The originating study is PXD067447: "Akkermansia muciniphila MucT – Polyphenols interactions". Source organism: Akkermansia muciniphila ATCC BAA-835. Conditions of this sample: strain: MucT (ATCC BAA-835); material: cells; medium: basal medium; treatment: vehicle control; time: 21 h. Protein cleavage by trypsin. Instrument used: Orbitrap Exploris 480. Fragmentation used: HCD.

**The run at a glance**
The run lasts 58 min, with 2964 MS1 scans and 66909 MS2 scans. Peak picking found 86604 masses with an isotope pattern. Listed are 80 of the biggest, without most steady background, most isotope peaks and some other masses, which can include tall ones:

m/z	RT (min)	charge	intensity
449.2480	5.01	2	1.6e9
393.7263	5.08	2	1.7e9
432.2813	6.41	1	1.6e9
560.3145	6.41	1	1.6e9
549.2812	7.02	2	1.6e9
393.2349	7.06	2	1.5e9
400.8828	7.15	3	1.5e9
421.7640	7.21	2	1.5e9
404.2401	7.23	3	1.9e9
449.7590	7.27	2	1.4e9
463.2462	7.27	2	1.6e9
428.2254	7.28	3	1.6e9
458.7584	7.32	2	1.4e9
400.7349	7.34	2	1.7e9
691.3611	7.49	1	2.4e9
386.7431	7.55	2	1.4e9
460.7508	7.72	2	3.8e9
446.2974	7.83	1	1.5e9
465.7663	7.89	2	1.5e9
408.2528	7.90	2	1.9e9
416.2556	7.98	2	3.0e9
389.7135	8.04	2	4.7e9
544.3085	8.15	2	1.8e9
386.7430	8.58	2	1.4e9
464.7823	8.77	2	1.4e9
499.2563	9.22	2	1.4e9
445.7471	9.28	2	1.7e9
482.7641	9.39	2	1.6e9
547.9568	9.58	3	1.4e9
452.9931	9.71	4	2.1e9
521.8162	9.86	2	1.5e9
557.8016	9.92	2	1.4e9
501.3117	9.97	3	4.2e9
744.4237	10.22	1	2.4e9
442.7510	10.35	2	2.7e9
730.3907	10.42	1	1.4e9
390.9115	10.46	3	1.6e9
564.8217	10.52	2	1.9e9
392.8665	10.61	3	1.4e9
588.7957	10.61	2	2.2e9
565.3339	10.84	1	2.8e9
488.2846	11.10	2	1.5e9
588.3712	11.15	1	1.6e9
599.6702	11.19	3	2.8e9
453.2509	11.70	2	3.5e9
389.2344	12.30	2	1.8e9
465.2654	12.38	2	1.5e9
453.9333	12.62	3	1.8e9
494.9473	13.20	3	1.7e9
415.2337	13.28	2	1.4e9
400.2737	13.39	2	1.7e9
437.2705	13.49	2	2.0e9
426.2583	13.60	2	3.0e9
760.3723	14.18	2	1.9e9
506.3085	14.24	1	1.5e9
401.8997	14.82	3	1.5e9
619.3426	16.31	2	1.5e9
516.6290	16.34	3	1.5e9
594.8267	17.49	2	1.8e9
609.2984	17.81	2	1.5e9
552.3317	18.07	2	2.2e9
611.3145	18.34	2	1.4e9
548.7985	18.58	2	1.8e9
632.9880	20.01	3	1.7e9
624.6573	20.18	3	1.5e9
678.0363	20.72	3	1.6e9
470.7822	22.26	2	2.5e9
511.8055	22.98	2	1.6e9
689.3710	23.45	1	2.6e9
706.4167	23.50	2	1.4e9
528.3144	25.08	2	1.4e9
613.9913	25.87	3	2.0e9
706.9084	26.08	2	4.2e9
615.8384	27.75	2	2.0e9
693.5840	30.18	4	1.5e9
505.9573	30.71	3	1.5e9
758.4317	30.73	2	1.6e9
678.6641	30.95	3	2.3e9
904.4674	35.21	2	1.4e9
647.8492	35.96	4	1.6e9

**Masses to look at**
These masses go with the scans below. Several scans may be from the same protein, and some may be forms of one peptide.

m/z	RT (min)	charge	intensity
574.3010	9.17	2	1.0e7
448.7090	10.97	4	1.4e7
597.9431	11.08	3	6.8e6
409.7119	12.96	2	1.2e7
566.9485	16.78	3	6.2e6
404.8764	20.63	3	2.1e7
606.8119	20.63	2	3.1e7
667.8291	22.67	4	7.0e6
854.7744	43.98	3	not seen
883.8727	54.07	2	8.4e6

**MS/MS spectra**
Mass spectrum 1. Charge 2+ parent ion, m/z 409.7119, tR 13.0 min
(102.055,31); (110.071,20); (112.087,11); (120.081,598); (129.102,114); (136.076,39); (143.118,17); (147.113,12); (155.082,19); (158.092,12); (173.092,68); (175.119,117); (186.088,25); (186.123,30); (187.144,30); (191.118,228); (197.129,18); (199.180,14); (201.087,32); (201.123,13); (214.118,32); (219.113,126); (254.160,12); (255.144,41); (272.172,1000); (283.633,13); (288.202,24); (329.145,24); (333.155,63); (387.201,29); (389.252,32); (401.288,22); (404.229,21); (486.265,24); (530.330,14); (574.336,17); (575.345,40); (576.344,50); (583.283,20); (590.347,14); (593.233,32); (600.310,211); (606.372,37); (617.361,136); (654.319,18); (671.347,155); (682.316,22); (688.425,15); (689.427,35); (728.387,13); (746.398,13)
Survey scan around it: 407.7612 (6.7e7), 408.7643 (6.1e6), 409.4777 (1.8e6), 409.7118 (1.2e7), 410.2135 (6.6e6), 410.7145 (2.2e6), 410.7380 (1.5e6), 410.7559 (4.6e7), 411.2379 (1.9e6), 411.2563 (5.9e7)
First choice: FANVDPR
How sure: 0.99
Alternatives: none
From: Abhydrolase family protein (Amuc_1391, B2UKU2)
Peak assignments: 175.119 (y1), 272.172 (y2), 387.201 (y3), 486.265 (y4), 600.310 (y5), 671.347 (y6), 219.113 (b2), 333.155 (b3), 158.092 (y1-NH3), 254.160 (y2-H2O), 255.144 (y2-NH3), 583.283 (y5-NH3), 654.319 (y6-NH3), 191.118 (a2), 186.088 (internal AN), 186.123 (internal NV-CO), 214.118 (internal NV), 329.145 (internal NVD), 112.087 (imm R-NH3), 120.081 (imm F)

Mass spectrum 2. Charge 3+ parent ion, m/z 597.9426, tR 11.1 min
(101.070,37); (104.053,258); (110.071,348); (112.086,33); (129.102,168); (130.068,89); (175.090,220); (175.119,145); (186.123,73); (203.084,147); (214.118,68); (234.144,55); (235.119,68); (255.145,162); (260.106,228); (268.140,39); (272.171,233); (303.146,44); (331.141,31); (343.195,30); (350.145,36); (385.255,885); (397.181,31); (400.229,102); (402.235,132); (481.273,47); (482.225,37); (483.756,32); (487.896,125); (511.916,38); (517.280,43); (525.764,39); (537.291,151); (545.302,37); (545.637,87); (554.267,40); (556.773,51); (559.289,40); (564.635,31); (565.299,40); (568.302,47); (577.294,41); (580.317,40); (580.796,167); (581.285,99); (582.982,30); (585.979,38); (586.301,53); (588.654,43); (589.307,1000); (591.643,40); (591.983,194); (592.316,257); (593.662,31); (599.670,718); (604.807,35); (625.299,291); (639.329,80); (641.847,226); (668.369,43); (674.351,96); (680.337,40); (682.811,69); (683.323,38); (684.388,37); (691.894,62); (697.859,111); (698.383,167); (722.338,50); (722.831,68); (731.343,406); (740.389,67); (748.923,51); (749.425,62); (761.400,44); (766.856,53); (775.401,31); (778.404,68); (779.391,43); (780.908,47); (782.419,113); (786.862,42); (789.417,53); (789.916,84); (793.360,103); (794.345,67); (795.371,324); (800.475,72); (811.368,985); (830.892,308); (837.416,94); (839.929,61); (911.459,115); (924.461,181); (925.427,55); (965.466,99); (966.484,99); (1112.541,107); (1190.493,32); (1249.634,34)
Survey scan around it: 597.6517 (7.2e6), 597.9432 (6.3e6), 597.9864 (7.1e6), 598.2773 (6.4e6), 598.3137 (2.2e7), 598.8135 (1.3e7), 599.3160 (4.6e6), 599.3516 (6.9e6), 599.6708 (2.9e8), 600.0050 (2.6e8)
First choice: MAGAPDHFQYHHQPR
How sure: 0.99
Alternatives: none
From: Abhydrolase family protein (Amuc_1391, B2UKU2)
Peak assignments: 175.119 (y1), 272.171 (y2), 400.229 (y3), 537.291 (y4), 674.351 (y5), 837.416 (y6), 965.466 (y7), 1112.541 (y8), 556.773 (y8++), 625.299 (y9++), 682.811 (y10++), 731.343 (y11++), 766.856 (y12++), 795.371 (y13++), 830.892 (y14++), 203.084 (b2), 260.106 (b3), 331.141 (b4), 255.145 (y2-NH3), 722.338 (y11-H2O++), 722.831 (y11-NH3++), 786.862 (y13-NH3++), 175.090 (a2), 303.146 (a4), 350.145 (internal PDH), 101.070 (imm Q), 104.053 (imm M), 110.071 (imm H), 112.086 (imm R-NH3)
Another precursor seems to contribute: QRENAPDIPR (2+, m/z 598.31): 385.255 (y3), 668.369 (y6), 782.419 (y7), 811.368 (b7), 911.459 (y8)

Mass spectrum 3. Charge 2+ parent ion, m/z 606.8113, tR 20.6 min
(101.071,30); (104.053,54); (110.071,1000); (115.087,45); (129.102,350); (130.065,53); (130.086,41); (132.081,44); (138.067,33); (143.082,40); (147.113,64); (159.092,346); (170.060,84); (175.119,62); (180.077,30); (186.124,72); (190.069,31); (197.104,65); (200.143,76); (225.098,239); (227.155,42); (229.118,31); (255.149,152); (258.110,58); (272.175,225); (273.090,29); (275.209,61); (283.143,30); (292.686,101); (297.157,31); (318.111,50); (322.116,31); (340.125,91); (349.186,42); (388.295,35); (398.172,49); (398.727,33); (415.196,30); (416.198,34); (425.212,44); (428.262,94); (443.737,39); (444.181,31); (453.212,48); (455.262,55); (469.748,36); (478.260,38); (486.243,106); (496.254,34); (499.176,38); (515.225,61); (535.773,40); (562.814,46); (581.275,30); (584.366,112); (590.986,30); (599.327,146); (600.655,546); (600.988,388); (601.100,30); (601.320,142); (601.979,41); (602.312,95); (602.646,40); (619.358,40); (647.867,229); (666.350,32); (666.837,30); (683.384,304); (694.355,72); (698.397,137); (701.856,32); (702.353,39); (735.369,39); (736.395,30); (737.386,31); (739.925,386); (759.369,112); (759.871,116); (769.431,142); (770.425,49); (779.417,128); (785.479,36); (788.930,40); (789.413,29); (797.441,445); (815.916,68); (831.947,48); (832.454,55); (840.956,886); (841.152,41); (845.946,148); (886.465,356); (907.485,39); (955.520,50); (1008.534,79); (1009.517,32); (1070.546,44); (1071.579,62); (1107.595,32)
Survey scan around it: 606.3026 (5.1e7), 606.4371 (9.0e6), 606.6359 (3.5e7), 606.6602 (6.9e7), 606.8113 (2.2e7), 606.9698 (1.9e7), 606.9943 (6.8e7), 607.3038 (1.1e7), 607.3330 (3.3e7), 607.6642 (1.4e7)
First choice: AADWAVLHSSR
How sure: 0.99
Alternatives: none
From: Abhydrolase family protein (Amuc_1391, B2UKU2)
Peak assignments: 175.119 (y1), 349.186 (y3), 486.243 (y4), 599.327 (y5), 698.397 (y6), 769.431 (y7), 955.520 (y8), 478.260 (y8++), 1070.546 (y9), 535.773 (y9++), 143.082 (b2), 258.110 (b3), 515.225 (b5), 469.748 (y8-NH3++), 115.087 (a2), 425.212 (internal LHSS), 110.071 (imm H), 159.092 (imm W)
Another precursor seems to contribute: WLDAMEGKPGNDDLKK (3+, m/z 606.30): 147.113 (y1), 275.209 (y2), 388.295 (y3), 415.196 (b3), 789.413 (y7), 886.465 (y8), 1071.579 (y10)

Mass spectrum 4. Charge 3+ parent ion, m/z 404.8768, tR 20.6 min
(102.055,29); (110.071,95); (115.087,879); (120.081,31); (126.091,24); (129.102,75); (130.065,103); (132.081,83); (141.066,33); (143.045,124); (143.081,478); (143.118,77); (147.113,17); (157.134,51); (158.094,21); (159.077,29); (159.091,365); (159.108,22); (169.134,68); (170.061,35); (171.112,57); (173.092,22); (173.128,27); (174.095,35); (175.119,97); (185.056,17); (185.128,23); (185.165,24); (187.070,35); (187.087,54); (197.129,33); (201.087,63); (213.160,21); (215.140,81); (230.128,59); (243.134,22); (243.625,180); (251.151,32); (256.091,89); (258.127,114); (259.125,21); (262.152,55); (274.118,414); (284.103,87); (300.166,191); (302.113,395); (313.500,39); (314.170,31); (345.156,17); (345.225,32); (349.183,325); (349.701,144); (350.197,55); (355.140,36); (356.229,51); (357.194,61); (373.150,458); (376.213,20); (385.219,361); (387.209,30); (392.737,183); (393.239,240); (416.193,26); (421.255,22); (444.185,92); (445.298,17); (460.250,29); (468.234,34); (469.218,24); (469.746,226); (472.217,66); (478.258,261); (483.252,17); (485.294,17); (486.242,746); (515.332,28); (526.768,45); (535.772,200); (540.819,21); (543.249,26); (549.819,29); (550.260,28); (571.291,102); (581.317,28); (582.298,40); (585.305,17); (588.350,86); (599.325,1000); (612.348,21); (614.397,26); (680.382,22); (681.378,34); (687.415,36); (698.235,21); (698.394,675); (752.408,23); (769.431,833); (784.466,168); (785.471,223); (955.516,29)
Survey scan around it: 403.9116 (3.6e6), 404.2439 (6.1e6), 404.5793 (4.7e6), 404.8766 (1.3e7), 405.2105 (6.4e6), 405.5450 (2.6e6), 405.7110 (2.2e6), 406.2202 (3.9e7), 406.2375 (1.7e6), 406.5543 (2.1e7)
Same neutral mass as scan 3, at another charge and at about the same time. Shared peaks include that scan's y3, y4, y5, y6, y7, y8, y8++ and y9++.
First choice: AADWAVLHSSR
How sure: 0.99
Alternatives: none
From: Abhydrolase family protein (Amuc_1391, B2UKU2)
Peak assignments: 175.119 (y1), 262.152 (y2), 349.183 (y3), 486.242 (y4), 243.625 (y4++), 599.325 (y5), 300.166 (y5++), 698.394 (y6), 349.701 (y6++), 769.431 (y7), 385.219 (y7++), 955.516 (y8), 478.258 (y8++), 535.772 (y9++), 571.291 (y10++), 143.081 (b2), 444.185 (b4), 158.094 (y1-NH3), 468.234 (y4-H2O), 469.218 (y4-NH3), 581.317 (y5-H2O), 582.298 (y5-NH3), 680.382 (y6-H2O), 752.408 (y7-NH3), 376.213 (y7-H2O++), 469.746 (y8-NH3++), 526.768 (y9-H2O++), 115.087 (a2), 416.193 (a4), 143.118 (internal AV-CO), 159.077 (internal AD-CO), 171.112 (internal AV), 185.165 (internal VL-CO), 187.070 (internal AD), 213.160 (internal VL), 251.151 (internal LH), 274.118 (internal DW-CO), 302.113 (internal DW), 357.194 (internal WAV), 373.150 (internal ADW), 421.255 (internal AVLH), 472.217 (internal DWAV), 110.071 (imm H), 159.091 (imm W)
Another precursor seems to contribute: LEAIPVKDGLR (3+, m/z 404.24): 243.134 (b2), 314.170 (b3), 345.225 (y3), 460.250 (y4), 588.350 (y5), 687.415 (y6), 784.466 (y7)

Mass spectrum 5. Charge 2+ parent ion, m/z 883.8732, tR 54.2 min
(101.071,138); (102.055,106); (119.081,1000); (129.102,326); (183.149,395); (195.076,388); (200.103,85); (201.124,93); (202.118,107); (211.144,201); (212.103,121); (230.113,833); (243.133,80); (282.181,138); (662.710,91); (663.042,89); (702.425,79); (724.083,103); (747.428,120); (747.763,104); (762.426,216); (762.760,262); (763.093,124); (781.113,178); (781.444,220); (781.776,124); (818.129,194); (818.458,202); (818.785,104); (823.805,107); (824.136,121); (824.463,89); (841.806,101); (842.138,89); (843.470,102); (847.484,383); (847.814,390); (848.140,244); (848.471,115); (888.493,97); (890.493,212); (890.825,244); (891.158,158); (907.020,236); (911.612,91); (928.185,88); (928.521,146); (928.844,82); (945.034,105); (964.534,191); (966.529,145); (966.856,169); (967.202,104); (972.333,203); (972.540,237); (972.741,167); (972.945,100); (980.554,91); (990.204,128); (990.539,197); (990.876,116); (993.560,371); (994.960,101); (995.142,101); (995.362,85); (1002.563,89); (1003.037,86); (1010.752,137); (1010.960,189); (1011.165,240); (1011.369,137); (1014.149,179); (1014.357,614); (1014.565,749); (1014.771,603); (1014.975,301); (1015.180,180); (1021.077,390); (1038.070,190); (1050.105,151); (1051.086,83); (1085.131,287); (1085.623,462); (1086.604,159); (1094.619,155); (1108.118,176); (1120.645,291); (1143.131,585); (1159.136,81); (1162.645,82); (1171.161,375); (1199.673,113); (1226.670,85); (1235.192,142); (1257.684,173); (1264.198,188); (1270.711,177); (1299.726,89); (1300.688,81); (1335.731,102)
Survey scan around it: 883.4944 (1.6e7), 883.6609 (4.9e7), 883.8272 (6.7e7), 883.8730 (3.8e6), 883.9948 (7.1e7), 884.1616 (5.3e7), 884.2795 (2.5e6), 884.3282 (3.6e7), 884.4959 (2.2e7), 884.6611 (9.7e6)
First choice: NAWGDQTNYTYDYR
How sure: 0.60
Alternatives: none
From: Hemoglobin-binding protease hbp autotransporter (hbp_2, A0A6N2SMK4) (or a close relative), if the peptide is right
Peak assignments: 101.071 (imm Q)

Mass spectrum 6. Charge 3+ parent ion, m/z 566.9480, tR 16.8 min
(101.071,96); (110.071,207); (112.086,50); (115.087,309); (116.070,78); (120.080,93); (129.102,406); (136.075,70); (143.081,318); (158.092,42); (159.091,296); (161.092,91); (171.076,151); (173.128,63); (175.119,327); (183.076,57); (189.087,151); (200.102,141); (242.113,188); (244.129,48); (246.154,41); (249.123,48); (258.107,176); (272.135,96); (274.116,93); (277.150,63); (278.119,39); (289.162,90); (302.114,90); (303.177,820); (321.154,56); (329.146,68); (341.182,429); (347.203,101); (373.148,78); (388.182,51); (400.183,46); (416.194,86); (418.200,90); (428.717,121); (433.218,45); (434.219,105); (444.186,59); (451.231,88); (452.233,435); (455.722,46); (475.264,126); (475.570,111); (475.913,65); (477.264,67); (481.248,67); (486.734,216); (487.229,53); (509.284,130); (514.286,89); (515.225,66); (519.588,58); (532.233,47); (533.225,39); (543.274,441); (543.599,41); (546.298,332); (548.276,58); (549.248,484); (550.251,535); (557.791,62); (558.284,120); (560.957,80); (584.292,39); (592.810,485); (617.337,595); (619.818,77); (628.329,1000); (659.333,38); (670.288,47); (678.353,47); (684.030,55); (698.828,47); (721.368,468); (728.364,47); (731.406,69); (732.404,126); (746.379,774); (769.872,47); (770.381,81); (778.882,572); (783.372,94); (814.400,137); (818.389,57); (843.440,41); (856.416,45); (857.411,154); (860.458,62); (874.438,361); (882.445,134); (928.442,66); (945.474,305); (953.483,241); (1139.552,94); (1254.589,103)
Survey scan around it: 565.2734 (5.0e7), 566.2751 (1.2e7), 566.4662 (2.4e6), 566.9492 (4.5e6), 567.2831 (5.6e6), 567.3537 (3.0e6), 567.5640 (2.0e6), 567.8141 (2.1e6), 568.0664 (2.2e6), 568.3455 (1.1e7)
Compared with scan 4, this peptide measures about 486.21 Da heavier. Recurring here: that scan's b2, b4 and y1. Shifted by that mass, divided by the ion's charge: that scan's y4++ to 486.734 (y8++ here), y5++ to 543.274 (y9++ here), y6++ to 592.810 (y10++ here), y7++ to 628.329 (y11++ here), y8++ to 721.368 (y12++ here).
First choice: AADWAVLHSSRSDQR
How sure: 0.99
Alternatives: none
From: Abhydrolase family protein (Amuc_1391, B2UKU2)
Peak assignments: 175.119 (y1), 303.177 (y2), 418.200 (y3), 486.734 (y8++), 543.274 (y9++), 592.810 (y10++), 628.329 (y11++), 721.368 (y12++), 481.248 (y12+++), 778.882 (y13++), 519.588 (y13+++), 814.400 (y14++), 143.081 (b2), 258.107 (b3), 444.186 (b4), 515.225 (b5), 698.828 (b13++), 158.092 (y1-NH3), 487.229 (y4-H2O), 584.292 (y10-NH3++), 619.818 (y11-NH3++), 769.872 (y13-H2O++), 115.087 (a2), 416.194 (a4), 373.148 (internal ADW), 101.071 (imm Q), 110.071 (imm H), 112.086 (imm R-NH3), 159.091 (imm W)

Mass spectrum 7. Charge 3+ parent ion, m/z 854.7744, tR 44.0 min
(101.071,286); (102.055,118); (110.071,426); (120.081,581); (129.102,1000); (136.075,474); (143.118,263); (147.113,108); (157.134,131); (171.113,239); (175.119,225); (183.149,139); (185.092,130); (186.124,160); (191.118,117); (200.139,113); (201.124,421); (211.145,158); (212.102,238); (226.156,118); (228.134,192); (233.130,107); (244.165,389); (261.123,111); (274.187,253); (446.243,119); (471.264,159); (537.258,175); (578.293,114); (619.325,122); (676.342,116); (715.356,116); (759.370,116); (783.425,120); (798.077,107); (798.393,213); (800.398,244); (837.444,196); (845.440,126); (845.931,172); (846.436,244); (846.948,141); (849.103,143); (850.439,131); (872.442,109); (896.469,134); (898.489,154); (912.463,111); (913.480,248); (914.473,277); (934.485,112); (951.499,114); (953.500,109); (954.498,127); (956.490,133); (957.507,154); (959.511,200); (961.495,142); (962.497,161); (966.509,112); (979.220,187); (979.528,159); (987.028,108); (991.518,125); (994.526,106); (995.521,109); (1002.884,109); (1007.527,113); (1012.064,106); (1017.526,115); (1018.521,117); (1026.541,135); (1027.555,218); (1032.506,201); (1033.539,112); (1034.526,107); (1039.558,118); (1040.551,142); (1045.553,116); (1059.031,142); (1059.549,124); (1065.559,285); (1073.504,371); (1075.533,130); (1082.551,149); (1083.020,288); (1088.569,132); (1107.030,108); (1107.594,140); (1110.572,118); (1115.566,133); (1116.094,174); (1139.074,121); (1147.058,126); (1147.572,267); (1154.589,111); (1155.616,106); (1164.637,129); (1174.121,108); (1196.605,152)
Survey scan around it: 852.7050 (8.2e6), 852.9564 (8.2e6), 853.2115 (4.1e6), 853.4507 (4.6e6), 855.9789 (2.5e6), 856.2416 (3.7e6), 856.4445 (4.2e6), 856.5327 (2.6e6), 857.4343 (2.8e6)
First choice: GIVQTMLEKLRPACEFSPDMAPK as its M+1 isotope
How sure: 0.30
Alternatives: GIVQ(deam)TMLEKLRPACEFSPDMAPK (prob. 0.10)
The extra dalton could be deamidation or an isotope peak.
From: Abhydrolase family protein (Amuc_1391, B2UKU2), if the peptide is right
Peak assignments (best match): 147.113 (y1), 244.165 (y2), 446.243 (y4), 845.440 (y15++), 966.509 (y17++), 1082.551 (y19++), 171.113 (b2), 872.442 (b8), 129.102 (y1-H2O), 226.156 (y2-H2O), 143.118 (a2), 101.071 (imm Q), 102.055 (imm E), 120.081 (imm F)

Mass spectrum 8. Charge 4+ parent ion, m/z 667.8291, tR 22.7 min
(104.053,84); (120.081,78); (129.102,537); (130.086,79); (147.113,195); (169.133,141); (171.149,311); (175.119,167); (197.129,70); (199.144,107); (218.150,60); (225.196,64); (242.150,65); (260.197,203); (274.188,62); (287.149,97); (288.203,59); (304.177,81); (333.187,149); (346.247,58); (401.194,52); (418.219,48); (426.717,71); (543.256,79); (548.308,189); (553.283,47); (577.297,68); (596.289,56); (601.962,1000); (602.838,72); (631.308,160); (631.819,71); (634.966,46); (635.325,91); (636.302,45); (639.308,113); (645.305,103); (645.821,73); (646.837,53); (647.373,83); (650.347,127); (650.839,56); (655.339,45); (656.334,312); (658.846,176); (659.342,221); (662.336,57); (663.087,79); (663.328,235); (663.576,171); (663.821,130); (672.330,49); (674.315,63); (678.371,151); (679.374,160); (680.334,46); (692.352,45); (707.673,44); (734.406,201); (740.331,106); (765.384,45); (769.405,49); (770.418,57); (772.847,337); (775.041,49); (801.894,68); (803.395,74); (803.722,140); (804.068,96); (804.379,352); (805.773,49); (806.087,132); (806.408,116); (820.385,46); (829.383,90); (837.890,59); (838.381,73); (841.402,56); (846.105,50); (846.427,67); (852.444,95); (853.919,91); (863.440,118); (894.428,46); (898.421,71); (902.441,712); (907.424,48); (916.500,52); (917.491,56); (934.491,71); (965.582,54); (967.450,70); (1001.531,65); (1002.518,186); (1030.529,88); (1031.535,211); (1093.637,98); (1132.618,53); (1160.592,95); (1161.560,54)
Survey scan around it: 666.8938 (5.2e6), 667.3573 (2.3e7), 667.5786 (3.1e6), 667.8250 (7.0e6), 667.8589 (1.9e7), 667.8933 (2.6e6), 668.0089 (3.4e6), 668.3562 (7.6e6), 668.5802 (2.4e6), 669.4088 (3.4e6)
First choice: no confident match
Several fragments fit a peptide of similar m/z: FRNFLPPESAR (2+, m/z 667.36): 175.119 (y1), 304.177 (b2), 333.187 (y3), 418.219 (b3), 656.334 (y6), 678.371 (b5), 1030.529 (y9)

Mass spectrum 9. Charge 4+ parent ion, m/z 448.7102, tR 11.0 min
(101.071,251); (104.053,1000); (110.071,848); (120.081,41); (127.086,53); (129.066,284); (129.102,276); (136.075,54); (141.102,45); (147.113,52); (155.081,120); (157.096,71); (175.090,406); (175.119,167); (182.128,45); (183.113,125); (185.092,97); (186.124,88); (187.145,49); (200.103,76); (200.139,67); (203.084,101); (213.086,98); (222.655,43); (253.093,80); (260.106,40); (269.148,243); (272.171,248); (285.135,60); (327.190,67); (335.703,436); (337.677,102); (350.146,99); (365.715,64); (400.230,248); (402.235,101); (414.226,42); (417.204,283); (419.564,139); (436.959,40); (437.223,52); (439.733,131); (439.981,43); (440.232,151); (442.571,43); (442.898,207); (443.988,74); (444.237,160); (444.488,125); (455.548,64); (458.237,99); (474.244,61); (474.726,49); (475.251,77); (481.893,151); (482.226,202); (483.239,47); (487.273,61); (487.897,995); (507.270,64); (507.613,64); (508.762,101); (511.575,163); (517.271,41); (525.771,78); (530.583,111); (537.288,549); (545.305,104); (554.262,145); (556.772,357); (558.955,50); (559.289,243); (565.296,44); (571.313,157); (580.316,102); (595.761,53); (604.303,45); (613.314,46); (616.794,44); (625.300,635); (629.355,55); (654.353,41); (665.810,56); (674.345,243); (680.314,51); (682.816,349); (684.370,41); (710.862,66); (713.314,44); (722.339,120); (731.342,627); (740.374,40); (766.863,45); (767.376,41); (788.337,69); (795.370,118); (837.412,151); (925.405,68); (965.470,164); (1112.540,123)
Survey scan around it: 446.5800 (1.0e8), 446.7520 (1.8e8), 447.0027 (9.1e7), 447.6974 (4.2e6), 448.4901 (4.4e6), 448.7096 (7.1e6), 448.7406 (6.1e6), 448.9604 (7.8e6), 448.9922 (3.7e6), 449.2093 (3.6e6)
Same neutral mass as scan 2, at another charge and at about the same time. The peaks in common include scan 2's y7, y8, y8++, y9++, y10++, y11++, y12++ and y13++.
First choice: MAGAPDHFQYHHQPR
How sure: 0.99
Alternatives: none
From: Abhydrolase family protein (Amuc_1391, B2UKU2)
Peak assignments: 175.119 (y1), 272.171 (y2), 400.230 (y3), 537.288 (y4), 269.148 (y4++), 674.345 (y5), 337.677 (y5++), 837.412 (y6), 965.470 (y7), 483.239 (y7++), 1112.540 (y8), 556.772 (y8++), 625.300 (y9++), 417.204 (y9+++), 682.816 (y10++), 455.548 (y10+++), 731.342 (y11++), 487.897 (y11+++), 766.863 (y12++), 511.575 (y12+++), 795.370 (y13++), 530.583 (y13+++), 554.262 (y14+++), 203.084 (b2), 260.106 (b3), 474.726 (y7-NH3++), 616.794 (y9-NH3++), 722.339 (y11-H2O++), 175.090 (a2), 129.066 (internal AG), 185.092 (internal PD-CO), 200.103 (internal AGA), 213.086 (internal PD), 253.093 (internal DH), 285.135 (internal HF), 350.146 (internal PDH), 788.337 (internal PDHFQY), 101.071 (imm Q), 104.053 (imm M), 110.071 (imm H), 120.081 (imm F), 136.075 (imm Y)

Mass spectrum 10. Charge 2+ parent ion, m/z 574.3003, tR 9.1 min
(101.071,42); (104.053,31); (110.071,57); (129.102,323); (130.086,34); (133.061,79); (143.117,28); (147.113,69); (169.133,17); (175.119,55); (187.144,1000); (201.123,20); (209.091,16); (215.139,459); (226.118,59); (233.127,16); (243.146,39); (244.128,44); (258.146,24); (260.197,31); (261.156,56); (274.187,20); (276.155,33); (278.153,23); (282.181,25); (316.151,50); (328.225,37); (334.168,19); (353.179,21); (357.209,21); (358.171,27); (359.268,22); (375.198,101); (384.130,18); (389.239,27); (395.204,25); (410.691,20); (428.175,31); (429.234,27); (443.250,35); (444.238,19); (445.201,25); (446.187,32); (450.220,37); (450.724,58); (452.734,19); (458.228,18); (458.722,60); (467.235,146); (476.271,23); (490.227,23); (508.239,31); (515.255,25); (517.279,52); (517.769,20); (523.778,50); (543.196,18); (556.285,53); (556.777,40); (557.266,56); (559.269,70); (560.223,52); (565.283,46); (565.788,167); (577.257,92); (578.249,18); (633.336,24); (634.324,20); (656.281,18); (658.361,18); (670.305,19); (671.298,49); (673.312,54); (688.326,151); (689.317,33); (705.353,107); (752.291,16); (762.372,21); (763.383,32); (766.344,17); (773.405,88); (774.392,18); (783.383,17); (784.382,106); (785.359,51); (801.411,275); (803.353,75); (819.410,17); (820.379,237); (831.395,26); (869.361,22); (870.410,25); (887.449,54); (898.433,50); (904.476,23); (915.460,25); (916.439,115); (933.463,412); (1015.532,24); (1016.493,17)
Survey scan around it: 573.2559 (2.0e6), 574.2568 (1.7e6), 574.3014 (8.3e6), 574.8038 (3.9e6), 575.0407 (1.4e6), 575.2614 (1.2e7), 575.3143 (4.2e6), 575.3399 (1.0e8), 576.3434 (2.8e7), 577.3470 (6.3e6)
First choice: TLLDKSDNKN
How sure: 0.99
Alternatives: none
From: Abhydrolase family protein (Amuc_1391, B2UKU2)
Peak assignments: 133.061 (y1), 261.156 (y2), 375.198 (y3), 490.227 (y4), 577.257 (y5), 705.353 (y6), 353.179 (y6++), 820.379 (y7), 410.691 (y7++), 933.463 (y8), 467.235 (y8++), 523.778 (y9++), 215.139 (b2), 328.225 (b3), 443.250 (b4), 773.405 (b7), 887.449 (b8), 1015.532 (b9), 243.146 (y2-H2O), 244.128 (y2-NH3), 358.171 (y3-NH3), 688.326 (y6-NH3), 803.353 (y7-NH3), 915.460 (y8-H2O), 916.439 (y8-NH3), 458.228 (y8-H2O++), 458.722 (y8-NH3++), 187.144 (a2), 565.788 (p-NH3++), 445.201 (internal KSDN), 446.187 (internal DKSD)

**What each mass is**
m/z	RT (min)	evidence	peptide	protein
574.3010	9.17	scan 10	TLLDKSDNKN	Abhydrolase family protein (B2UKU2)
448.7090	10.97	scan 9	MAGAPDHFQYHHQPR	Abhydrolase family protein (B2UKU2)
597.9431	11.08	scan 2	MAGAPDHFQYHHQPR	Abhydrolase family protein (B2UKU2)
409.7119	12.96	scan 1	FANVDPR	Abhydrolase family protein (B2UKU2)
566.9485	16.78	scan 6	AADWAVLHSSRSDQR	Abhydrolase family protein (B2UKU2)
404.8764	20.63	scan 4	AADWAVLHSSR	Abhydrolase family protein (B2UKU2)
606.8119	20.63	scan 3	AADWAVLHSSR	Abhydrolase family protein (B2UKU2)
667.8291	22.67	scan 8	unassigned	-
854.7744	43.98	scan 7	GIVQTMLEKLRPACEFSPDMAPK as its M+1 isotope (only a guess)	Abhydrolase family protein (B2UKU2), if the peptide is right
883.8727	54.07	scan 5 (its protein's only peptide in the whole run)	NAWGDQTNYTYDYR (uncertain)	Hemoglobin-binding protease hbp autotransporter (A0A6N2SMK4) (or a close relative), if the peptide is right (rests on one peptide)

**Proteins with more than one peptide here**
- Scans 1, 2, 3, 4, 6, 9 and 10: 5 peptides of Abhydrolase family protein (Amuc_1391, B2UKU2). These scans cover residues 32-46, 358-372, 397-403 and 418-427 of its 427 residues. Scan 7 may belong here too.